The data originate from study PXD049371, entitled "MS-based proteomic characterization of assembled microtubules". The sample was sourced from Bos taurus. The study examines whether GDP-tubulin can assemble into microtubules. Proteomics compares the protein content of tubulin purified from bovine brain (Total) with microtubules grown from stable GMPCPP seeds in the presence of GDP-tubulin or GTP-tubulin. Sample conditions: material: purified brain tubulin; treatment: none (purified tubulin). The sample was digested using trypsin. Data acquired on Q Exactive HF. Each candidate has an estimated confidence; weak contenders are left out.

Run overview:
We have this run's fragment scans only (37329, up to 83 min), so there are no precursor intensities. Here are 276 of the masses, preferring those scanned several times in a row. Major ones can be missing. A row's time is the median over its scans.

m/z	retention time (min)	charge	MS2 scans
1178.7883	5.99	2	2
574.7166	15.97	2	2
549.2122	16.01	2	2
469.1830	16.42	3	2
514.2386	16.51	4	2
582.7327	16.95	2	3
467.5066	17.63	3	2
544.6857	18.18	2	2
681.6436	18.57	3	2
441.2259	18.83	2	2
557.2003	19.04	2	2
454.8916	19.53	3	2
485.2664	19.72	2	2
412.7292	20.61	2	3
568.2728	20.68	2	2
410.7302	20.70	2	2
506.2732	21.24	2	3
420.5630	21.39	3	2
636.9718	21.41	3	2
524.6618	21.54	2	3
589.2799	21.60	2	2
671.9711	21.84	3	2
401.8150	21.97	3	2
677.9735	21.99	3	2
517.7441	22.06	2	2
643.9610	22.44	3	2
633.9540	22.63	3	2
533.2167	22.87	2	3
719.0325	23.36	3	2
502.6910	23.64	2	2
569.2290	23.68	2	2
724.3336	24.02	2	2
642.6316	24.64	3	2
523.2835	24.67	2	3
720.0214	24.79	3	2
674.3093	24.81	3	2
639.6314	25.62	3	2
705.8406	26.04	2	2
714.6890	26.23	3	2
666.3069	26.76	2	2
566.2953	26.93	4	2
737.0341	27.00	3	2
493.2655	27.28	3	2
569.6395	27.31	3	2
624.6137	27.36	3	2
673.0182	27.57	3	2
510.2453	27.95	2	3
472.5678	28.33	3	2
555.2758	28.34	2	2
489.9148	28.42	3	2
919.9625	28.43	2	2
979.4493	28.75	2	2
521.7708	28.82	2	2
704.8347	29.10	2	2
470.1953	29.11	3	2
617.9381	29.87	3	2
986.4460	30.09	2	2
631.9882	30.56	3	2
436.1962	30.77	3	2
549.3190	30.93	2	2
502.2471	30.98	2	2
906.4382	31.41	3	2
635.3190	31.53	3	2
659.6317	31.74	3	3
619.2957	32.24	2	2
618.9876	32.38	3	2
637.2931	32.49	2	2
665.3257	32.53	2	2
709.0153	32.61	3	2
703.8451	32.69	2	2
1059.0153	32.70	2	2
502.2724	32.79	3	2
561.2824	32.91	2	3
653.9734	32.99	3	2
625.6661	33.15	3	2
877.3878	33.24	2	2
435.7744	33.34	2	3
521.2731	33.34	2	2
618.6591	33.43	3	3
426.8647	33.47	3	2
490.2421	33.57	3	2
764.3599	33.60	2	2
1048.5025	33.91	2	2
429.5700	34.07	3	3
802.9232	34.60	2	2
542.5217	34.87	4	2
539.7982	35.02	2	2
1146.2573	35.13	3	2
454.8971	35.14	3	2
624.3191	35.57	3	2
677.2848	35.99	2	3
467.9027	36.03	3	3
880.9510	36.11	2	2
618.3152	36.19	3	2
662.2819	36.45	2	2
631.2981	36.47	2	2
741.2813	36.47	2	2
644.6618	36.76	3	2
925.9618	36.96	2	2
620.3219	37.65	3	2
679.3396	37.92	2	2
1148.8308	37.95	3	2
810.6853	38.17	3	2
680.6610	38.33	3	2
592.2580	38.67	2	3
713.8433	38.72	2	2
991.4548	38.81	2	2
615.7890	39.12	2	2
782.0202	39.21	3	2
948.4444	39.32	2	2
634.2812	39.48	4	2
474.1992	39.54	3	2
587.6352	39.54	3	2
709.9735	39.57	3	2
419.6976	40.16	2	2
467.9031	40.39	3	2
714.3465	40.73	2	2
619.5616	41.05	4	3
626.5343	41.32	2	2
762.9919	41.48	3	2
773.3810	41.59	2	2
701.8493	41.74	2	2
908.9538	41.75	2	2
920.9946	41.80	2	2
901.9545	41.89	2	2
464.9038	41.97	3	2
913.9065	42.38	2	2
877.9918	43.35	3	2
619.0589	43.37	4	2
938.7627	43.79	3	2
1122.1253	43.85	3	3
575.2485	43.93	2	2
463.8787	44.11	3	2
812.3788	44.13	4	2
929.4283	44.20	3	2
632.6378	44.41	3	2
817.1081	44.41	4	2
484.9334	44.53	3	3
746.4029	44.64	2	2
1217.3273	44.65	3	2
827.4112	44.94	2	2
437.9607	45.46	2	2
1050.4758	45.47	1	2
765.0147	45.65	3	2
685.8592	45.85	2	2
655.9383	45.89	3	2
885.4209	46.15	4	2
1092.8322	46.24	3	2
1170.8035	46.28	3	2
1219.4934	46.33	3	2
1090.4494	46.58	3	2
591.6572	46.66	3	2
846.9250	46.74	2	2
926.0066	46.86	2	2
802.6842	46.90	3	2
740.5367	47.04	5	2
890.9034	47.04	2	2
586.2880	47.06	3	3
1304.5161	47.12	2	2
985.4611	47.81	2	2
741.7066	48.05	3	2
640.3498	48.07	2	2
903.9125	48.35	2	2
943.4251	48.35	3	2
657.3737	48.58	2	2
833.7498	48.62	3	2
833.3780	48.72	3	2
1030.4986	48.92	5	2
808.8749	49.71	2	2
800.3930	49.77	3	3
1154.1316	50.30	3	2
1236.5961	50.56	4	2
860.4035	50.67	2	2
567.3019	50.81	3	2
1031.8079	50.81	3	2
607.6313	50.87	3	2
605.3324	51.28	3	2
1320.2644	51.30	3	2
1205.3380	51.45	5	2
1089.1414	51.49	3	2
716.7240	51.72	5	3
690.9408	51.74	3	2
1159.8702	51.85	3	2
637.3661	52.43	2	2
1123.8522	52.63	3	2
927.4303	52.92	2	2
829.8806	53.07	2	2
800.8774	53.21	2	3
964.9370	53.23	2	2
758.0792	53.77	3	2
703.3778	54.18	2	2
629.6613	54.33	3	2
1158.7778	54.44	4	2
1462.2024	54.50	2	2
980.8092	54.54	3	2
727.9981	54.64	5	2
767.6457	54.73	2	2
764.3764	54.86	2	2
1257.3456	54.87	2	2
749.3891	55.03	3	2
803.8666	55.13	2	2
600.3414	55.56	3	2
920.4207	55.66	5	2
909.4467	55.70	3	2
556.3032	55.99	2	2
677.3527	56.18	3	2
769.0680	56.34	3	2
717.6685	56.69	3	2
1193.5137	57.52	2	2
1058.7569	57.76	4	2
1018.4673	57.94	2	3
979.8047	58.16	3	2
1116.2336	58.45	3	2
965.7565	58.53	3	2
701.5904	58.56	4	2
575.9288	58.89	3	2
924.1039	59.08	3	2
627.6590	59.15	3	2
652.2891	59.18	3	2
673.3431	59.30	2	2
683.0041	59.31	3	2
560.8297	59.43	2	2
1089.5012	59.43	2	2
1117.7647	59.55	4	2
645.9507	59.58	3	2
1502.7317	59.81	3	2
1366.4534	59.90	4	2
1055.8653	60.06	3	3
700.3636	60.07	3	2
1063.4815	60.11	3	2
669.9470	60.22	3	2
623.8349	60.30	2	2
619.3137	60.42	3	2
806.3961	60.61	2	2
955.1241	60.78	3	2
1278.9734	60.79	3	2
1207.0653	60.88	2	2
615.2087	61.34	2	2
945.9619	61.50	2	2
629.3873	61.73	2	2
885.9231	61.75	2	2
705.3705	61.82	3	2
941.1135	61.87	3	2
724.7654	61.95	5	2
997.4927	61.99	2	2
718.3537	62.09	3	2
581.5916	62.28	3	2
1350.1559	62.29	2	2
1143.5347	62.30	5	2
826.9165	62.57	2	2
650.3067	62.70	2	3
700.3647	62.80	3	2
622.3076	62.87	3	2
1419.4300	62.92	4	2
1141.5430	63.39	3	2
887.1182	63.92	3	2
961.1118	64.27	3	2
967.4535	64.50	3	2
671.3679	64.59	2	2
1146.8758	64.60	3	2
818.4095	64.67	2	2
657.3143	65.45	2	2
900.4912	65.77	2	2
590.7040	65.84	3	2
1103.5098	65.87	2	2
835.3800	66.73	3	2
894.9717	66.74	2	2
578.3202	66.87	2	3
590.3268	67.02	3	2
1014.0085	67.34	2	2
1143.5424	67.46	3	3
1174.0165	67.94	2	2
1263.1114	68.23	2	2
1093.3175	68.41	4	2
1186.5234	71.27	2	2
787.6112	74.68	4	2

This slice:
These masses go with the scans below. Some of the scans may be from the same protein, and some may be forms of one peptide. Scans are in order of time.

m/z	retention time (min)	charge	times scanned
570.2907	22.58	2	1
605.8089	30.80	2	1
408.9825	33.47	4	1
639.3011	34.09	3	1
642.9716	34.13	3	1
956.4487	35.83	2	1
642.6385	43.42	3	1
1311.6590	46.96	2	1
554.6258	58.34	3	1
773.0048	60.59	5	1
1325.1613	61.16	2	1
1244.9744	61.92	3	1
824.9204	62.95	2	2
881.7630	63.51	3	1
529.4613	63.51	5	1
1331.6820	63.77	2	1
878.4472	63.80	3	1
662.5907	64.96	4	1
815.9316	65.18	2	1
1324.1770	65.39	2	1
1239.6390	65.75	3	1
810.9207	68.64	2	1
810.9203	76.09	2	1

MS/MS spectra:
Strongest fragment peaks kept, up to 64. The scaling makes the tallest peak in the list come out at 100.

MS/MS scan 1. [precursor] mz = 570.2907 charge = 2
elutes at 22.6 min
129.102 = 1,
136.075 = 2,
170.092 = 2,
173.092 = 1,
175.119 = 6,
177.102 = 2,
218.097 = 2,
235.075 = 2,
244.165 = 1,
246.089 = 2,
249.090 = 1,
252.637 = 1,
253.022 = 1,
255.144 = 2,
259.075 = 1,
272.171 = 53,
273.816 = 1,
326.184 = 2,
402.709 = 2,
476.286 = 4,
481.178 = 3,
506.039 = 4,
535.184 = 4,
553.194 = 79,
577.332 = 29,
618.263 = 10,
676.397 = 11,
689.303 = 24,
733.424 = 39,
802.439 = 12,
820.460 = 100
Assignment: ATM[Oxidation]SGVTTSLR
Conf.: 0.99
Labelled peaks: 175.119 = y1, 476.286 = y4, 577.332 = y5, 676.397 = y6, 733.424 = y7, 820.460 = y8, 173.092 = b2, 802.439 = y8-H2O, 235.075 = int. M[Oxidation]S, 249.090 = int. TM[Oxidation]

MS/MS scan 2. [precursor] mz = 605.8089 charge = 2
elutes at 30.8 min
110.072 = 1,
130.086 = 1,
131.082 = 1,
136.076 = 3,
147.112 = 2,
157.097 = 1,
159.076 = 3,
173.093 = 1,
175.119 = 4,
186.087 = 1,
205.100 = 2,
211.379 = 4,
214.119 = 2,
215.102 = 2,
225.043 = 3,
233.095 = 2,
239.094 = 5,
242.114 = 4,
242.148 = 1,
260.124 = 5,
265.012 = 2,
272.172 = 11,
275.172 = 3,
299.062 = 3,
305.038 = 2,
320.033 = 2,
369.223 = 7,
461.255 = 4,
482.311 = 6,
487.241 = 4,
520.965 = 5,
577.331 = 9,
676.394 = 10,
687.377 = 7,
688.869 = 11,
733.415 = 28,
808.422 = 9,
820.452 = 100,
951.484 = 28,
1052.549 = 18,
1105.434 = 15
Relative to scan 1, this peptide measures about 71.04 Da heavier. Recurring here: scan 1's y1, y5, y6, y7 and y8.
Assignment: SATMSGVTTSLR
Conf.: 0.99
Labelled peaks: 175.119 = y1, 577.331 = y5, 676.394 = y6, 733.415 = y7, 820.452 = y8, 951.484 = y9, 1052.549 = y10, 159.076 = b2, 260.124 = b3, 242.114 = b3-H2O, 131.082 = a2, 157.097 = int. GV, 173.093 = int. AT, 205.100 = int. TM-CO, 233.095 = int. TM

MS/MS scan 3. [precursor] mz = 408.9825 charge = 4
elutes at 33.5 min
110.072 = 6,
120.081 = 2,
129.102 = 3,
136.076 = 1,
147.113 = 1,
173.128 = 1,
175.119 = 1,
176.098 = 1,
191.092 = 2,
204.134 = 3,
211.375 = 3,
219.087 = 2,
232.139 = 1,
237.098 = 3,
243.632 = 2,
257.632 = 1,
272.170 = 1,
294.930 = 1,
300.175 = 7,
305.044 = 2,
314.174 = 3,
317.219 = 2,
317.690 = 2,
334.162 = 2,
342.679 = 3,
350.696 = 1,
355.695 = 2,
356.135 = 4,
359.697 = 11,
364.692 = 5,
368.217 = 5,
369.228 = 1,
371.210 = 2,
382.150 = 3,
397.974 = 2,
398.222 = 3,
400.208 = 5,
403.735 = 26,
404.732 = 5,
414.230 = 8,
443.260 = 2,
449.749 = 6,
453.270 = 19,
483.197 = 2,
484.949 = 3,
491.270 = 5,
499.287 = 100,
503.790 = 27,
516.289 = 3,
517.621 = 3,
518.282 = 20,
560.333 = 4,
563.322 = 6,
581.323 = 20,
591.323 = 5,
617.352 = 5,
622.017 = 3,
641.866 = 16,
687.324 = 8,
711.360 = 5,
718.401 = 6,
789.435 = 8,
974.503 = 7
Assignment: HGRYLTVATVFRGR
Conf.: 0.99
Labelled peaks: 175.119 = y1, 232.139 = y2, 317.690 = y5++, 368.217 = y6++, 403.735 = y7++, 453.270 = y8++, 503.790 = y9++, 560.333 = y10++, 641.866 = y11++, 499.287 = y13+++, 176.098 = b3++, 257.632 = b4++, 314.174 = b5++, 364.692 = b6++, 414.230 = b7++, 449.749 = b8++, 371.210 = y3-NH3, 518.282 = y4-NH3, 617.352 = y5-NH3, 718.401 = y6-NH3, 359.697 = y6-NH3++, 789.435 = y7-NH3, 334.162 = b3-NH3, 711.360 = b6-NH3, 355.695 = b6-H2O++, 491.270 = b9-H2O++, 404.732 = p-NH3++++, 110.072 = Imm-H, 120.081 = Imm-F, 136.076 = Imm-Y

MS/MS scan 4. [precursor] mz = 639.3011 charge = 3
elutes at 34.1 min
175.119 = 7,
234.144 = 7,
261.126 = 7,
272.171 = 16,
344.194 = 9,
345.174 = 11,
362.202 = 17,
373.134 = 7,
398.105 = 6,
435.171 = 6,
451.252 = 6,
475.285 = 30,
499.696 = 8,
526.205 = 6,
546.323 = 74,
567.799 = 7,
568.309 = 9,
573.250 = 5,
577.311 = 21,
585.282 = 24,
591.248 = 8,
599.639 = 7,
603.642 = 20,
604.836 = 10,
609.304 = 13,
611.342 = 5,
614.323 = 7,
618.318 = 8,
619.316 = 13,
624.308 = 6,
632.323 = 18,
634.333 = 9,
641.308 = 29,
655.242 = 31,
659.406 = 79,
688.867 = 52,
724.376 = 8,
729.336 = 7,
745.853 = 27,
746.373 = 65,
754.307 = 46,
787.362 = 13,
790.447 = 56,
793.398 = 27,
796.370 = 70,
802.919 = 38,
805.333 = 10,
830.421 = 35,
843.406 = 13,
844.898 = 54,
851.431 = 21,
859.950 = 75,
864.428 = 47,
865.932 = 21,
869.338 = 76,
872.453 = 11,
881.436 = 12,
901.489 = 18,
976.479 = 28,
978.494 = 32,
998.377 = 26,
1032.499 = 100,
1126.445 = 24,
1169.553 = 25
Assignment: M[Dioxidation]SM[Oxidation]KEVDEQMLAIQSK
Conf.: 0.85
Labelled peaks: 234.144 = y2, 362.202 = y3, 475.285 = y4, 546.323 = y5, 659.406 = y6, 790.447 = y7, 398.105 = b3, 655.242 = b5, 754.307 = b6, 869.338 = b7, 435.171 = b7++, 998.377 = b8, 499.696 = b8++, 1126.445 = b9, 344.194 = y3-H2O, 345.174 = y3-NH3, 805.333 = b7-CH4SO, 373.134 = int. DEQ

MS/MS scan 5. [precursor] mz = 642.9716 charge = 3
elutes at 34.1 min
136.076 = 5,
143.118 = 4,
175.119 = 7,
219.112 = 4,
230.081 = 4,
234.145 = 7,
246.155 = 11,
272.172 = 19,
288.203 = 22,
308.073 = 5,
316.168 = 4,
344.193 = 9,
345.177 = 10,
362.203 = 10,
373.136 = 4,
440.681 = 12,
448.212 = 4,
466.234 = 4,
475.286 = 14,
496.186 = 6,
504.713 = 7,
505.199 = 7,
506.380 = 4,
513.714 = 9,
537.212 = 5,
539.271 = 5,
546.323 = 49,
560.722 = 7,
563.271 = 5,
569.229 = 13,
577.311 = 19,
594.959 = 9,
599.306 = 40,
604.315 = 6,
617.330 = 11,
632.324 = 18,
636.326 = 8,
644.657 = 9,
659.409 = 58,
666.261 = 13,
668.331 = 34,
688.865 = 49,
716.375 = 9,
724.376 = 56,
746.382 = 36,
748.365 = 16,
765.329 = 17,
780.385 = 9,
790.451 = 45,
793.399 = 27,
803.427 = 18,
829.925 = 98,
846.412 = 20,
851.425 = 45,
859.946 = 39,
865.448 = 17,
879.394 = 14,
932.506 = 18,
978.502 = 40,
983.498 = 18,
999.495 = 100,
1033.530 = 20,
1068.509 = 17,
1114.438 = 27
Compared with scan 4, this peptide measures about 11.01 Da heavier. Shared peaks include scan 4's y2, y3, y4, y5, y6 and y7. Moved by the same mass, divided by the ion's charge: that scan's b5 to 666.261, b6 to 765.329, b7++ to 440.681, b8++ to 505.199.
Assignment: [Carbamyl]-MSM[Oxidation]KEVDEQMLAIQSK
Conf.: 0.50
Alternatives: [Carbamyl]-M[Oxidation]SMKEVDEQMLAIQSK, 0.25
Labelled peaks for the leading candidate: 234.145 = y2, 362.203 = y3, 475.286 = y4, 546.323 = y5, 659.409 = y6, 790.451 = y7, 537.212 = b4, 666.261 = b5, 765.329 = b6, 440.681 = b7++, 505.199 = b8++, 569.229 = b9++, 344.193 = y3-H2O, 345.177 = y3-NH3, 560.722 = b9-NH3++, 316.168 = int. MLA, 373.136 = int. DEQ

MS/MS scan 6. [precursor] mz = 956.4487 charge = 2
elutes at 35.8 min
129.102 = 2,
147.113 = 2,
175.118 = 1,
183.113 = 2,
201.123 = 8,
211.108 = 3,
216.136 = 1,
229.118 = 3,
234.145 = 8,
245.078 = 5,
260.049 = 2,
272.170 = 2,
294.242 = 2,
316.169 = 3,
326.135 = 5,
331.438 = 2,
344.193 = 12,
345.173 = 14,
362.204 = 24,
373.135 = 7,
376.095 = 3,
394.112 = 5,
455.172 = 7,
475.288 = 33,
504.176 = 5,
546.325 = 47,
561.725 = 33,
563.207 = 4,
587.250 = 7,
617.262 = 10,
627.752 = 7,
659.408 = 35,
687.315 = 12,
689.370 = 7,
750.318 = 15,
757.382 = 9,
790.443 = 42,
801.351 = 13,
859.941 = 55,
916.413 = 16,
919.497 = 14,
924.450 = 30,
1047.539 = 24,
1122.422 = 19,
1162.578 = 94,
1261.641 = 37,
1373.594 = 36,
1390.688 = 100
Assignment: [Formyl]-M[Oxidation]SMKEVDEQMLAIQSK
Conf.: 0.35
Alternatives: M[Oxidation]S[Formyl]MKEVDEQMLAIQSK, 0.30; [Formyl]-MSM[Oxidation]KEVDEQMLAIQSK, 0.10; M[Oxidation]SMK[Formyl]EVDEQMLAIQSK, 0.10
Labelled peaks for the leading candidate: 147.113 = y1, 234.145 = y2, 362.204 = y3, 475.288 = y4, 546.325 = y5, 659.408 = y6, 790.443 = y7, 1047.539 = y9, 1162.578 = y10, 1261.641 = y11, 1390.688 = y12, 394.112 = b3, 750.318 = b6, 561.725 = b9++, 129.102 = y1-H2O, 216.136 = y2-H2O, 344.193 = y3-H2O, 345.173 = y3-NH3, 376.095 = b3-H2O, 587.250 = b5-CH4SO, 924.450 = p-CH4SO++, 201.123 = int. EV-CO, 211.108 = int. EV-H2O, 229.118 = int. EV, 245.078 = int. DE, 316.169 = int. MLA, 373.135 = int. DEQ, 504.176 = int. DEQM

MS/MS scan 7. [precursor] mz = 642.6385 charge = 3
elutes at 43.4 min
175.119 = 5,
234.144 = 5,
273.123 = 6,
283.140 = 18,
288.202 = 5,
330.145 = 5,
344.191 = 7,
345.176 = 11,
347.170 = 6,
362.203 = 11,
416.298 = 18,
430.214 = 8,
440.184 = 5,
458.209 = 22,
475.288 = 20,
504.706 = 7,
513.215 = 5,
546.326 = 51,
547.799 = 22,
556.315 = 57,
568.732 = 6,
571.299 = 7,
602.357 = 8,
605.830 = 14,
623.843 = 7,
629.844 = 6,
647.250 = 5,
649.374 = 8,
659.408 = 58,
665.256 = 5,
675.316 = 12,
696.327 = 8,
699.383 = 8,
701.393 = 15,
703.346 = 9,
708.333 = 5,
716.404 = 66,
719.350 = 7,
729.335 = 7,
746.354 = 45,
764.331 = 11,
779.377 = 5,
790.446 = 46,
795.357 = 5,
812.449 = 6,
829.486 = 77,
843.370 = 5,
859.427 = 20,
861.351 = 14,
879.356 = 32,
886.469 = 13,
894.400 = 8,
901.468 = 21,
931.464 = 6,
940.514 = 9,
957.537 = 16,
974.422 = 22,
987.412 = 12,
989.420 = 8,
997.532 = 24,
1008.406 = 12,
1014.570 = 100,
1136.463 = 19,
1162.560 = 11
Assignment: [Acetyl]-MSM[Oxidation]KEVDEQMLAIQSK
Conf.: 0.45
Alternatives: [Acetyl]-M[Oxidation]SMKEVDEQMLAIQSK, 0.30
Labelled peaks for the leading candidate: 234.144 = y2, 362.203 = y3, 475.288 = y4, 546.326 = y5, 659.408 = y6, 790.446 = y7, 1162.560 = y10, 665.256 = b5, 764.331 = b6, 879.356 = b7, 440.184 = b7++, 1008.406 = b8, 504.706 = b8++, 1136.463 = b9, 568.732 = b9++, 344.191 = y3-H2O, 345.176 = y3-NH3, 901.468 = y8-NH3, 647.250 = b5-H2O, 861.351 = b7-H2O

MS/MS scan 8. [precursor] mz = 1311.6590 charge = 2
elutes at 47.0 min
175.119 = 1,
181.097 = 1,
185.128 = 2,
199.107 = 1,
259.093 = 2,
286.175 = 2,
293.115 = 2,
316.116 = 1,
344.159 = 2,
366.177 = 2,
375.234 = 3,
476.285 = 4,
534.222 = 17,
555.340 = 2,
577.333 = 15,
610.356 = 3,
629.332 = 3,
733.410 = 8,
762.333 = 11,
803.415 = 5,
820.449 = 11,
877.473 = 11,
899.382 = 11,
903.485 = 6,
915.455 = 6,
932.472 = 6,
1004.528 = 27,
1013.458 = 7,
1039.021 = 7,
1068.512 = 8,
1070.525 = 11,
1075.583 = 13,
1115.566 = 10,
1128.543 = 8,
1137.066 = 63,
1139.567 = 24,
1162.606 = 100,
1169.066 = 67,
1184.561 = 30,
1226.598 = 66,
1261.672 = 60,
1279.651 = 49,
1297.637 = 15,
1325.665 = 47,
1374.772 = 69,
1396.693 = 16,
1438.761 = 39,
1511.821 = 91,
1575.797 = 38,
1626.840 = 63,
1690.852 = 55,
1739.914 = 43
Relative to scan 1, the neutral mass is about 1482.74 Da heavier. Recurring here: that scan's y1, y4, y5, y7 and y8.
Assignment: LATPTYGDLN[Deamidated]HLVSATM[Oxidation]SGVTTSLR
Conf.: 0.98
Labelled peaks: 175.119 = y1, 375.234 = y3, 476.285 = y4, 577.333 = y5, 733.410 = y7, 820.449 = y8, 1139.567 = y11, 1226.598 = y12, 1325.665 = y13, 1438.761 = y14, 1575.797 = y15, 1690.852 = y16, 1169.066 = y22++, 185.128 = b2, 286.175 = b3, 932.472 = b9, 1184.561 = b11, 1297.637 = b12, 1396.693 = b13, 803.415 = y8-NH3, 903.485 = y9-CH4SO, 1004.528 = y10-CH4SO, 1162.606 = y12-CH4SO, 1261.672 = y13-CH4SO, 1511.821 = y15-CH4SO, 1626.840 = y16-CH4SO, 1739.914 = y17-CH4SO, 1137.066 = y22-CH4SO++, 629.332 = b6-H2O, 1279.651 = b12-H2O, 181.097 = int. TP-H2O, 199.107 = int. TP, 366.177 = int. LN[Deamidated]H

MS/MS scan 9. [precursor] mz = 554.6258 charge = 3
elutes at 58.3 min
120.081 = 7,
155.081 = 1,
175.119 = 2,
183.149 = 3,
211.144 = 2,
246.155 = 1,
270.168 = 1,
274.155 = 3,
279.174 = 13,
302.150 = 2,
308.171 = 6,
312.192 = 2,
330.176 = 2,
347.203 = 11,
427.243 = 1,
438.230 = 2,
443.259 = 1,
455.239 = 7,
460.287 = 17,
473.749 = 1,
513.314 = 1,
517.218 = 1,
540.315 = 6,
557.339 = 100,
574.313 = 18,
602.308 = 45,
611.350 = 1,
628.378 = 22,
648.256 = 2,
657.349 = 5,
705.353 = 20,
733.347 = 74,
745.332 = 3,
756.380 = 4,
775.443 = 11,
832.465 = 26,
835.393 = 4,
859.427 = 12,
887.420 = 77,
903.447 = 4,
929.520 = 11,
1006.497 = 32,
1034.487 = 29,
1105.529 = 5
Assignment: LH[Carbamidomethyl]FFMPGFAPLTAR
Conf.: 0.70
Labelled peaks: 175.119 = y1, 246.155 = y2, 347.203 = y3, 460.287 = y4, 557.339 = y5, 279.174 = y5++, 628.378 = y6, 775.443 = y7, 832.465 = y8, 929.520 = y9, 308.171 = b2, 455.239 = b3, 602.308 = b4, 733.347 = b5, 887.420 = b7, 1034.487 = b8, 1105.529 = b9, 330.176 = y3-NH3, 443.259 = y4-NH3, 540.315 = y5-NH3, 270.168 = y5-H2O++, 611.350 = y6-NH3, 427.243 = a3, 574.313 = a4, 705.353 = a5, 859.427 = a7, 1006.497 = a8, 155.081 = int. PG, 183.149 = int. PL-CO, 211.144 = int. PL, 302.150 = int. PGF, 312.192 = int. PLT, 120.081 = Imm-F

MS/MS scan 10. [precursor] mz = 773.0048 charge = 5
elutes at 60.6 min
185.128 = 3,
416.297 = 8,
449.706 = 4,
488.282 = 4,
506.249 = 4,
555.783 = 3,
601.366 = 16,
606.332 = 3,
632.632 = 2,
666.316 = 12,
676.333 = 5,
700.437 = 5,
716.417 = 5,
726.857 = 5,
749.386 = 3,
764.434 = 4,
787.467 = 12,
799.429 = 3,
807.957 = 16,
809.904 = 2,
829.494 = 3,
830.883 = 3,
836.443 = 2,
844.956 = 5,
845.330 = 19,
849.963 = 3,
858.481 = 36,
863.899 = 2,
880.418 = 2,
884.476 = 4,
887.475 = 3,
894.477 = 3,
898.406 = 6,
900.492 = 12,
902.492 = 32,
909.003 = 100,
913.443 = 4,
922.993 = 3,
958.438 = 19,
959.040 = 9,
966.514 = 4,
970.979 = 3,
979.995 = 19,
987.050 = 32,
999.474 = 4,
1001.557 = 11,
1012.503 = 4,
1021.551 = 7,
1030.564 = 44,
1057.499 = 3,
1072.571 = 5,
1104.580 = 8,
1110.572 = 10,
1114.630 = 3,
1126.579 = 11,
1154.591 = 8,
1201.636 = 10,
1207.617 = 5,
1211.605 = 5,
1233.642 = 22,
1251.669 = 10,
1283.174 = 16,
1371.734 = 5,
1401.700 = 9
Assignment: LATPTYGDLNHLVSATM[Oxidation]SGVTTSLRFPGQLNADLRK
Conf.: 0.90
Labelled peaks: 416.297 = y3, 829.494 = y7, 764.434 = y13++, 807.957 = y14++, 858.481 = y15++, 909.003 = y16++, 987.050 = y18++, 1030.564 = y19++, 1233.642 = y23++, 1283.174 = y24++, 1126.579 = y31+++, 185.128 = b2, 849.963 = y15-NH3++, 900.492 = y16-NH3++, 1021.551 = y19-H2O++, 1201.636 = y23-CH4SO++

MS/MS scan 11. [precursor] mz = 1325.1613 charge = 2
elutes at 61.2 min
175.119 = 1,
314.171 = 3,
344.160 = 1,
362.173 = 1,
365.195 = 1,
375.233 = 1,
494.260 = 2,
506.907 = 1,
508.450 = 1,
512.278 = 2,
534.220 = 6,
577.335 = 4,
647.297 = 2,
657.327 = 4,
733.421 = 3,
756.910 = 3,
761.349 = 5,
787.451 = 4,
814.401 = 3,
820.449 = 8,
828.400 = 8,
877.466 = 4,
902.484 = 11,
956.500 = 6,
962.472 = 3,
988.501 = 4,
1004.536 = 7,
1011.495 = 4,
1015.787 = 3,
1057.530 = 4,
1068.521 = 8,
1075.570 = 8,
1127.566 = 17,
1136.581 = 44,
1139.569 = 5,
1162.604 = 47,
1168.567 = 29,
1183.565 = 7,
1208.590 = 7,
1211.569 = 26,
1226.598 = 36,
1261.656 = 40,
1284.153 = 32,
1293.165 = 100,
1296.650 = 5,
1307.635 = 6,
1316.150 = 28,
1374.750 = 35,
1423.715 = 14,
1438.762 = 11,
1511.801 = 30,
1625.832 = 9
Assignment: [Formyl]-LATPTYGDLNHLVSATM[Oxidation]SGVTTSLR
Conf.: 0.25
Alternatives: LAT[Formyl]PTYGDLNHLVSATM[Oxidation]SGVTTSLR, 0.10
Labelled peaks for the leading candidate: 175.119 = y1, 375.233 = y3, 577.335 = y5, 733.421 = y7, 820.449 = y8, 1068.521 = y10, 1139.569 = y11, 1226.598 = y12, 1438.762 = y14, 1168.567 = y22++, 314.171 = b3, 512.278 = b5, 1211.569 = b11, 1423.715 = b13, 1004.536 = y10-CH4SO, 1075.570 = y11-CH4SO, 1162.604 = y12-CH4SO, 1208.590 = y12-H2O, 1374.750 = y14-CH4SO, 1136.581 = y22-CH4SO++, 494.260 = b5-H2O, 657.327 = b6-H2O, 1307.635 = b12-NH3, 1183.565 = a11, 1293.165 = p-CH4SO++, 1316.150 = p-H2O++, 344.160 = int. PTY-H2O, 362.173 = int. PTY, 365.195 = int. LNH, 534.220 = int. PTYGD

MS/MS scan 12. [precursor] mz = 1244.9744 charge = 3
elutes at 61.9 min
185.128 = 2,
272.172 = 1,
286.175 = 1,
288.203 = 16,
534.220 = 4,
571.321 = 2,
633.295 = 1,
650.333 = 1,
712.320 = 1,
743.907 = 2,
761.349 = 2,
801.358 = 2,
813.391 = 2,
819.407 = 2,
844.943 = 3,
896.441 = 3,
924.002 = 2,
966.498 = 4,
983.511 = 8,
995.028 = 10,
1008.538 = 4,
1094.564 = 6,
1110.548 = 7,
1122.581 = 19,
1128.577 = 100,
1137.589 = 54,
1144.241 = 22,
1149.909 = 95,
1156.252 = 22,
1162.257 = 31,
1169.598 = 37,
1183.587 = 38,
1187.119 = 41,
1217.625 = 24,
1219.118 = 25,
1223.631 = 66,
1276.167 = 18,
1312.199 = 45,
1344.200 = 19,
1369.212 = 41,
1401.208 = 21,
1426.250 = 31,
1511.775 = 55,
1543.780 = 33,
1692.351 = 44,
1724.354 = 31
Relative to scan 10, this peptide measures about 128.09 Da lighter. Shared peaks include that scan's b2. Shifted by that mass, divided by the ion's charge: scan 10's y3 to 288.203 (y2 here), y14++ to 743.907 (y13++ here), y16++ to 844.943 (y15++ here), y23++ to 1169.598 (y22++ here), y24++ to 1219.118 (y23++ here).
Assignment: LATPTYGDLNHLVSATM[Oxidation]SGVTTSLRFPGQLNADLR
Conf.: 0.90
Labelled peaks: 288.203 = y2, 983.511 = y9, 743.907 = y13++, 844.943 = y15++, 1169.598 = y22++, 1219.118 = y23++, 1344.200 = y25++, 1401.208 = y26++, 1543.780 = y29++, 1724.354 = y32++, 1149.909 = y32+++, 185.128 = b2, 286.175 = b3, 1183.587 = b11, 966.498 = y9-NH3, 1137.589 = y22-CH4SO++, 1187.119 = y23-CH4SO++, 1312.199 = y25-CH4SO++, 1369.212 = y26-CH4SO++, 1511.775 = y29-CH4SO++, 819.407 = b16-NH3++, 1223.631 = p-CH4SO+++, 534.220 = int. PTYGD

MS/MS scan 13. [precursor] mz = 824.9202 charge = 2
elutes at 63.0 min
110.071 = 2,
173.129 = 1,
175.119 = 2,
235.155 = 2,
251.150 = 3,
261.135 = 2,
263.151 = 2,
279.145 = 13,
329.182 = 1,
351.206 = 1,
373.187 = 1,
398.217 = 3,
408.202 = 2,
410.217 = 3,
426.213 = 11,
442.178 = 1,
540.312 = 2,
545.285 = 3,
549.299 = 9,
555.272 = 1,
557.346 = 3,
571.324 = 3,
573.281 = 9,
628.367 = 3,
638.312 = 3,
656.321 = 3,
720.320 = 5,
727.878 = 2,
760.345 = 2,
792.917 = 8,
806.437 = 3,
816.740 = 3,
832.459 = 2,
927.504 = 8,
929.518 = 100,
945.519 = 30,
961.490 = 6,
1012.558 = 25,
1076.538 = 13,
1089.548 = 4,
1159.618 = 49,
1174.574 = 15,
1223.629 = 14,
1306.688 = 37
Assignment: [Formyl]-LHFFM[Oxidation]PGFAPLTAR
Conf.: 0.80
Alternatives: [Formyl]-LHFFMP[Oxidation]GFAPLTAR, 0.05
Labelled peaks for the leading candidate: 175.119 = y1, 557.346 = y5, 628.367 = y6, 832.459 = y8, 929.518 = y9, 1076.538 = y10, 1223.629 = y11, 279.145 = b2, 426.213 = b3, 573.281 = b4, 720.320 = b5, 540.312 = y5-NH3, 1012.558 = y10-CH4SO, 1159.618 = y11-CH4SO, 1306.688 = y12-CH4SO, 261.135 = b2-H2O, 408.202 = b3-H2O, 555.272 = b4-H2O, 656.321 = b5-CH4SO, 251.150 = a2, 398.217 = a3, 545.285 = a4, 792.917 = p-CH4SO++, 373.187 = int. PGFA, 442.178 = int. FFM[Oxidation], 110.071 = Imm-H

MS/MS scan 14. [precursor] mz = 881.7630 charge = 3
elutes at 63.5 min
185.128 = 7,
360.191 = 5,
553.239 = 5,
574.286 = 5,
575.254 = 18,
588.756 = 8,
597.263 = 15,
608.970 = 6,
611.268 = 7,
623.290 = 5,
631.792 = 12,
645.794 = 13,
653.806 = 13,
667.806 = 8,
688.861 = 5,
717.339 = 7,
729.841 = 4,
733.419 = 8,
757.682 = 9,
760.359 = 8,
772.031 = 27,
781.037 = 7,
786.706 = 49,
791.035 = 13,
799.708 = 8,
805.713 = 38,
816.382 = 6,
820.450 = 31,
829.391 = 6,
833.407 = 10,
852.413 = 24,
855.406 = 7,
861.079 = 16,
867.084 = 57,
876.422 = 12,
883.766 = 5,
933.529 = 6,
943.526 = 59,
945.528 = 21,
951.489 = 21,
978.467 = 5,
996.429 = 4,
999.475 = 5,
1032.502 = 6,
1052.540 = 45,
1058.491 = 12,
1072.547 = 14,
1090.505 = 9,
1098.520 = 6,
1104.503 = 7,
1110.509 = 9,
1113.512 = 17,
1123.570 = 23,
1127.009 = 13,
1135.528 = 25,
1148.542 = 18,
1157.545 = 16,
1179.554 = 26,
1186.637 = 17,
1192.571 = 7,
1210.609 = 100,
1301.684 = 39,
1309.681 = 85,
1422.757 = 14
Assignment: LATPTYGDLNHLVSATMSGVTTSLR with a calcium ion in place of two protons (+37.947 Da) (unlocalised)
Conf.: 0.40
Labelled peaks: 733.419 = y7, 820.450 = y8, 951.489 = y9, 1052.540 = y10, 1123.570 = y11, 1210.609 = y12, 1309.681 = y13, 1422.757 = y14, 1179.554 = y22++, 786.706 = y22+++, 185.128 = b2, 611.268 = b11++, 667.806 = b12++, 717.339 = b13++

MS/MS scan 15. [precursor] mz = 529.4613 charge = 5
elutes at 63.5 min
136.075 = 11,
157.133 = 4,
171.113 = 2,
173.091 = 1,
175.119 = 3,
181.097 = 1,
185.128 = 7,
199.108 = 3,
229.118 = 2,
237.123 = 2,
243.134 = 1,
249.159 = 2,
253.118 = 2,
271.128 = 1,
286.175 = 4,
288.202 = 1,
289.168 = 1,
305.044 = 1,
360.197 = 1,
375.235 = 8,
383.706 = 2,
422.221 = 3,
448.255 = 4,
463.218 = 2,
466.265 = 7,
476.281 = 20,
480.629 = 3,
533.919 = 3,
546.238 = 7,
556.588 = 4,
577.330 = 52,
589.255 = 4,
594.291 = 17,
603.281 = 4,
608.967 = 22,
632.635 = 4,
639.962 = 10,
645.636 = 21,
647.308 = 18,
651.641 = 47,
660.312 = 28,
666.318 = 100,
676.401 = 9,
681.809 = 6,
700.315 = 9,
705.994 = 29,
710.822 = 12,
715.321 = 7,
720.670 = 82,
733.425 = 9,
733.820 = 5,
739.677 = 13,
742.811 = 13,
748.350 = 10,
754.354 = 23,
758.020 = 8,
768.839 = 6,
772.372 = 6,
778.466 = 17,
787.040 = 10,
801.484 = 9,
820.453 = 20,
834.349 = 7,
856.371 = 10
Compared with scan 2, the neutral mass is about 1432.67 Da heavier. Shared peaks include that scan's y1, y5, y6, y7 and y8.
Assignment: LATPTYGDLNHLVSATMSGVTTSLR, carrying a calcium ion in place of two protons (+37.947 Da) at an undetermined site
Conf.: 0.90
Labelled peaks: 175.119 = y1, 288.202 = y2, 375.235 = y3, 476.281 = y4, 577.330 = y5, 289.168 = y5++, 676.401 = y6, 733.425 = y7, 820.453 = y8, 647.308 = y18+++, 666.318 = y19+++, 720.670 = y20+++, 754.354 = y21+++, 185.128 = b2, 286.175 = b3, 466.265 = b5-H2O, 157.133 = a2, 171.113 = int. TP-CO, 173.091 = int. AT, 181.097 = int. TP-H2O, 199.108 = int. TP, 463.218 = int. TPTY, 136.075 = Imm-Y

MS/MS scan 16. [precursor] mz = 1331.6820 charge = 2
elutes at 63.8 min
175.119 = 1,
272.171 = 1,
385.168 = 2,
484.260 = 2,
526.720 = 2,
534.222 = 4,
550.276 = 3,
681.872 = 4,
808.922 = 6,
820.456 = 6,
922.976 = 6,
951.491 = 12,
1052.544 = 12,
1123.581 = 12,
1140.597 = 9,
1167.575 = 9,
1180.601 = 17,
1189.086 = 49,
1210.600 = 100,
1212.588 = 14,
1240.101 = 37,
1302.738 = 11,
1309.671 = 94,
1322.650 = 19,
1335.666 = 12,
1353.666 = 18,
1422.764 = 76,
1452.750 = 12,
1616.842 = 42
Assignment: LATPTYGDLNH[Carbamidomethyl]LVSATMSGVTTSLR
Conf.: 0.40
Labelled peaks: 175.119 = y1, 820.456 = y8, 951.491 = y9, 1052.544 = y10, 1123.581 = y11, 1210.600 = y12, 1309.671 = y13, 1422.764 = y14, 1616.842 = y15, 808.922 = y15++, 1189.086 = y22++, 1353.666 = b12, 1452.750 = b13, 1180.601 = y22-NH3++, 1335.666 = b12-H2O, 1322.650 = p-H2O++, 534.222 = int. PTYGD

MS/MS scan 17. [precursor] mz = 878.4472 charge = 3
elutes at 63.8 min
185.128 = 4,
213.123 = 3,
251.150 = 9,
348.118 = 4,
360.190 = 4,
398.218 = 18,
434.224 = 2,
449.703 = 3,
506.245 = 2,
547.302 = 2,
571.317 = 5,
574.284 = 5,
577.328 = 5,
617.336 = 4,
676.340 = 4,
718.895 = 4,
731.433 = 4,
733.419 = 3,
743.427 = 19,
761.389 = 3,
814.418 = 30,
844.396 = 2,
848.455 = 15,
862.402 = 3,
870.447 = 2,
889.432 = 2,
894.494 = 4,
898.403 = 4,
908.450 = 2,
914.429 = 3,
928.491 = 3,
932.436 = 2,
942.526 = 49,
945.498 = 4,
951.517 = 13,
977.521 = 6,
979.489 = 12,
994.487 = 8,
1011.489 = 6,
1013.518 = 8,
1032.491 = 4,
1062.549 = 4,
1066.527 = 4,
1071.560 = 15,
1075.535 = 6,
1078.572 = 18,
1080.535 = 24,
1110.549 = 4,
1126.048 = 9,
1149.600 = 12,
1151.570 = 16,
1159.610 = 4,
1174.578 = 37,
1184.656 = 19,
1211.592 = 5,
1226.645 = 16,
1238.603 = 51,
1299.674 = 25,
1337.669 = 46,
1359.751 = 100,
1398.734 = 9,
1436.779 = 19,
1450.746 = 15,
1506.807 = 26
Compared with scan 15, the neutral mass is about 9.95 Da lighter. The peaks in common include scan 15's b2, y5 and y7.
Assignment: LATPTYGDLNHLVSATMS[Formyl]GVTTSLR
Conf.: 0.90
Labelled peaks: 577.328 = y5, 733.419 = y7, 979.489 = y9, 1080.535 = y10, 1151.570 = y11, 1238.603 = y12, 1337.669 = y13, 1450.746 = y14, 1075.535 = y20++, 1126.048 = y21++, 1174.578 = y22++, 185.128 = b2, 1066.527 = y20-H2O++

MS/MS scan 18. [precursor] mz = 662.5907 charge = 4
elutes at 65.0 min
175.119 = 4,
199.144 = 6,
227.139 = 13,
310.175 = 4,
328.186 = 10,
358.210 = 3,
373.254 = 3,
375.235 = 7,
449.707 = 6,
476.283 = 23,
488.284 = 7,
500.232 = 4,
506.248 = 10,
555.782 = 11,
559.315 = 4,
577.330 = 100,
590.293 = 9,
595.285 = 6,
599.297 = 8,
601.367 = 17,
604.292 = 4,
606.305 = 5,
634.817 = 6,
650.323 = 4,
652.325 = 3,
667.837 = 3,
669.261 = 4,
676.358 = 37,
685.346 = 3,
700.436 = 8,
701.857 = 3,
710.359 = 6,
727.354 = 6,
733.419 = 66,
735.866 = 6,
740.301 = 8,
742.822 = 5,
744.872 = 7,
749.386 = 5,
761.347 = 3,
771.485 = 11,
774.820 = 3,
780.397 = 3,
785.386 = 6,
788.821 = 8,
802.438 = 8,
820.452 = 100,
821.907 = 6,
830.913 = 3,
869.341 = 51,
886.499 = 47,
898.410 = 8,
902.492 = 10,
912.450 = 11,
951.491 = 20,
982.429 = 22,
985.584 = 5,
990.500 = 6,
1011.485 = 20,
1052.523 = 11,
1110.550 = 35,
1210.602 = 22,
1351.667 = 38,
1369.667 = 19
Assignment: [Acetyl]-LATPTYGDLNHLVSATMSGVTTSLR
Conf.: 0.35
Labelled peaks: 175.119 = y1, 375.235 = y3, 476.283 = y4, 577.330 = y5, 733.419 = y7, 820.452 = y8, 951.491 = y9, 1210.602 = y12, 227.139 = b2, 328.186 = b3, 358.210 = y3-NH3, 559.315 = y5-H2O, 802.438 = y8-H2O, 310.175 = b3-H2O, 604.292 = b11-H2O++, 710.359 = b13-H2O++, 199.144 = a2

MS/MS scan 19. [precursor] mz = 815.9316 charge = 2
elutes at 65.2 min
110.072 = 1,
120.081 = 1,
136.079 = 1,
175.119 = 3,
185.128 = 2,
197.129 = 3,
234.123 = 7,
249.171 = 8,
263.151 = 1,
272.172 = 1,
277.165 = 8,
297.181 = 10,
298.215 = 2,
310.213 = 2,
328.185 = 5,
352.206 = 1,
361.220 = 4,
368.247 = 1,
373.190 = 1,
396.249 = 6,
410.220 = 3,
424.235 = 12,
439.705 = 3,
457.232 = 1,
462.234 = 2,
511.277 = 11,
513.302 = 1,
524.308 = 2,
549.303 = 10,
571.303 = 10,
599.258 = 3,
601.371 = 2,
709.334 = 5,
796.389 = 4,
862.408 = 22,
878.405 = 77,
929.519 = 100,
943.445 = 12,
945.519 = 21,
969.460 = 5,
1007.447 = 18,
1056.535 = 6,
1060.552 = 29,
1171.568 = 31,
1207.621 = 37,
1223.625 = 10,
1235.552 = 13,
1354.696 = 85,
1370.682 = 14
Assignment: [Delta:H(2)C(2)]-LHFFMPGFAPLTAR
Conf.: 0.35
Labelled peaks: 175.119 = y1, 929.519 = y9, 1060.552 = y10, 1207.621 = y11, 1354.696 = y12, 277.165 = b2, 424.235 = b3, 571.303 = b4, 1171.568 = b10, 249.171 = a2, 110.072 = Imm-H, 120.081 = Imm-F

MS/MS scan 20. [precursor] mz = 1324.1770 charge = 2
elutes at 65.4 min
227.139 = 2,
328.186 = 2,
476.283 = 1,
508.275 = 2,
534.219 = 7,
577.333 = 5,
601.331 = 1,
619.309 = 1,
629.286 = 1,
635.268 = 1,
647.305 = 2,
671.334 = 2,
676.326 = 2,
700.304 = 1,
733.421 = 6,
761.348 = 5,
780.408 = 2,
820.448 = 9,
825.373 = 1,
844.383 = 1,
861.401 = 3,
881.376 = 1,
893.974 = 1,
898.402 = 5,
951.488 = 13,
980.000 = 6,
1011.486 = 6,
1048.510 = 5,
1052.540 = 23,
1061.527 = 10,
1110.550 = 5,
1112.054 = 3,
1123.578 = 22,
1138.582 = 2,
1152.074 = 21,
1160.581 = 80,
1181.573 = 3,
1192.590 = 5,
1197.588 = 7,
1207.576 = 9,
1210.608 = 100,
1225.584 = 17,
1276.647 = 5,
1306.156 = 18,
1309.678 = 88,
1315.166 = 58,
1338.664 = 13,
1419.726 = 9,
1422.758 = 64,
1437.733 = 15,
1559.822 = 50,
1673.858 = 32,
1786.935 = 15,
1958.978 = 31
Against scan 15, the neutral mass is about 4.07 Da heavier. The peaks in common include that scan's y4, y5, y7 and y8.
Assignment: [Acetyl]-LATPTYGDLNHLVSATMSGVTTSLR
Conf.: 0.50
Labelled peaks: 476.283 = y4, 577.333 = y5, 733.421 = y7, 820.448 = y8, 951.488 = y9, 1052.540 = y10, 1123.578 = y11, 1210.608 = y12, 1309.678 = y13, 1422.758 = y14, 1559.822 = y15, 780.408 = y15++, 1673.858 = y16, 1786.935 = y17, 893.974 = y17++, 1958.978 = y19, 980.000 = y19++, 1061.527 = y20++, 1112.054 = y21++, 1160.581 = y22++, 227.139 = b2, 328.186 = b3, 861.401 = b8, 1225.584 = b11, 1338.664 = b12, 1437.733 = b13, 1192.590 = y12-H2O, 1152.074 = y22-NH3++, 508.275 = b5-H2O, 671.334 = b6-H2O, 1207.576 = b11-H2O, 1419.726 = b13-H2O, 1197.588 = a11, 1315.166 = p-H2O++, 534.219 = int. PTYGD, 647.305 = int. PTYGDL

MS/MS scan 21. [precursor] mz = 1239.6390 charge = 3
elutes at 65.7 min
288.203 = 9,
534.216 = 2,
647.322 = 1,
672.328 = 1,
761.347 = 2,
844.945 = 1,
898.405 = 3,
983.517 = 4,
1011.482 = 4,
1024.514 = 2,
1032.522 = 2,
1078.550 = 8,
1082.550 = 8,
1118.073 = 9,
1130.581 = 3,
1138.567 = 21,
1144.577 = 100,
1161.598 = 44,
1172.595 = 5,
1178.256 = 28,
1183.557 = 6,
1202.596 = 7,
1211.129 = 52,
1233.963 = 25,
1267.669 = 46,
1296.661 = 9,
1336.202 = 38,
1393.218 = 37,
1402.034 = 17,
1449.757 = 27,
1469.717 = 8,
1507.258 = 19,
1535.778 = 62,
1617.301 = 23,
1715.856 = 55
Compared with scan 12, the neutral mass is about 16.01 Da lighter. Shared peaks include scan 12's y2, y9 and y15++. Moved by the same mass, divided by the ion's charge: that scan's y22++ to 1161.598, y23++ to 1211.129, y25++ to 1336.202, y26++ to 1393.218, y29++ to 1535.778.
Assignment: LATPTYGDLNHLVSATMSGVTTSLRFPGQLNADLR
Conf.: 0.90
Labelled peaks: 288.203 = y2, 983.517 = y9, 1130.581 = y10, 844.945 = y15++, 1082.550 = y20++, 1118.073 = y21++, 1161.598 = y22++, 1211.129 = y23++, 1267.669 = y24++, 1336.202 = y25++, 1393.218 = y26++, 1449.757 = y27++, 1507.258 = y28++, 1535.778 = y29++, 1617.301 = y30++, 1144.577 = y32+++, 1178.256 = y33+++, 1183.557 = b11, 1296.661 = b12, 1202.596 = y23-NH3++, 1233.963 = p-NH3+++, 534.216 = int. PTYGD

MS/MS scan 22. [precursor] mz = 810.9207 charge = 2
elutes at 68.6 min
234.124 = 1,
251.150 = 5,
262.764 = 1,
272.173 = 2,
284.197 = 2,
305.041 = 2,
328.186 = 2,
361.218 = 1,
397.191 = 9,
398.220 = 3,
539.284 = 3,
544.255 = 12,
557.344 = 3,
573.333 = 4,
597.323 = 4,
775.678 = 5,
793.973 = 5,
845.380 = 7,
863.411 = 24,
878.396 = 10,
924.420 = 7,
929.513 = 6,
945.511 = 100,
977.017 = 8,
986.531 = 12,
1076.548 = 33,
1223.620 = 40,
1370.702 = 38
Assignment: not identified

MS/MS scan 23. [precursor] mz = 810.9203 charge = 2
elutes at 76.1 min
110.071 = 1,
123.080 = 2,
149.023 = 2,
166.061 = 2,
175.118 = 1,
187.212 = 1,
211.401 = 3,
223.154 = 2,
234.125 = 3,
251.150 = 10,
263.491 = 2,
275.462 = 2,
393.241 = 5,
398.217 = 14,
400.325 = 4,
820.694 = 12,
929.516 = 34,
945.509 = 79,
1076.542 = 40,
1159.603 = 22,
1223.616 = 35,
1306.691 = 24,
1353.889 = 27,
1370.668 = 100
Assignment: no reliable match

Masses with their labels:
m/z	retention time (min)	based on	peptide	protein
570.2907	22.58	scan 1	ATM[Oxidation]SGVTTSLR	TUBB3 (or a close relative)
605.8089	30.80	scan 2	SATMSGVTTSLR	TUBB3 (or a close relative)
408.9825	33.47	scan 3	HGRYLTVATVFRGR	TUBB3
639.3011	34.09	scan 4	M[Dioxidation]SM[Oxidation]KEVDEQMLAIQSK	TUBB3
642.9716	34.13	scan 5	[Carbamyl]-MSM[Oxidation]KEVDEQMLAIQSK (uncertain)	TUBB3, if the peptide is right
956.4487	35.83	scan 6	[Formyl]-M[Oxidation]SMKEVDEQMLAIQSK (site uncertain)	TUBB3
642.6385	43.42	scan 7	[Acetyl]-MSM[Oxidation]KEVDEQMLAIQSK (only a guess)	TUBB3, if the peptide is right
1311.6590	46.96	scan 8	LATPTYGDLN[Deamidated]HLVSATM[Oxidation]SGVTTSLR	TUBB3
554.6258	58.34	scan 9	LH[Carbamidomethyl]FFMPGFAPLTAR (uncertain)	TUBB3 (or a close relative), if the peptide is right
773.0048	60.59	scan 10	LATPTYGDLNHLVSATM[Oxidation]SGVTTSLRFPGQLNADLRK	TUBB3
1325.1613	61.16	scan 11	[Formyl]-LATPTYGDLNHLVSATM[Oxidation]SGVTTSLR (only a guess)	TUBB3, if the peptide is right
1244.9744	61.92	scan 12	LATPTYGDLNHLVSATM[Oxidation]SGVTTSLRFPGQLNADLR	TUBB3
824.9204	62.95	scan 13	[Formyl]-LHFFM[Oxidation]PGFAPLTAR (site uncertain)	TUBB3 (or a close relative)
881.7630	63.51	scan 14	LATPTYGDLNHLVSATMSGVTTSLR with a calcium ion in place of two protons (+37.947 Da) (unlocalised) (only a guess)	TUBB3, if the peptide is right
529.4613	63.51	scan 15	LATPTYGDLNHLVSATMSGVTTSLR + a calcium ion in place of two protons (+37.947 Da) (site open)	TUBB3
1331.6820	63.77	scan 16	LATPTYGDLNH[Carbamidomethyl]LVSATMSGVTTSLR (only a guess)	TUBB3, if the peptide is right
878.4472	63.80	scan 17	LATPTYGDLNHLVSATMS[Formyl]GVTTSLR	TUBB3
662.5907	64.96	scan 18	[Acetyl]-LATPTYGDLNHLVSATMSGVTTSLR (only a guess)	TUBB3, if the peptide is right
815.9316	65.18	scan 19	[Delta:H(2)C(2)]-LHFFMPGFAPLTAR (only a guess)	TUBB3 (or a close relative), if the peptide is right
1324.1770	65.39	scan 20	[Acetyl]-LATPTYGDLNHLVSATMSGVTTSLR (uncertain)	TUBB3, if the peptide is right
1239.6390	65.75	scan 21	LATPTYGDLNHLVSATMSGVTTSLRFPGQLNADLR	TUBB3
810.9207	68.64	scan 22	unassigned	-
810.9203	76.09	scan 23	unassigned	-

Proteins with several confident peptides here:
- Scans 1, 2, 3, 4, 6, 8, 10, 12, 13, 15, 17 and 21: 8 peptides of Tubulin beta-3 chain (TUBB3, Q2T9S0). These scans cover residues 217-252, 263-276 and 307-336 of its 450 residues. 3 of the peptides could also come from a close relative. Scans 5, 7, 9, 11, 14, 16, 18, 19 and 20 may belong here too.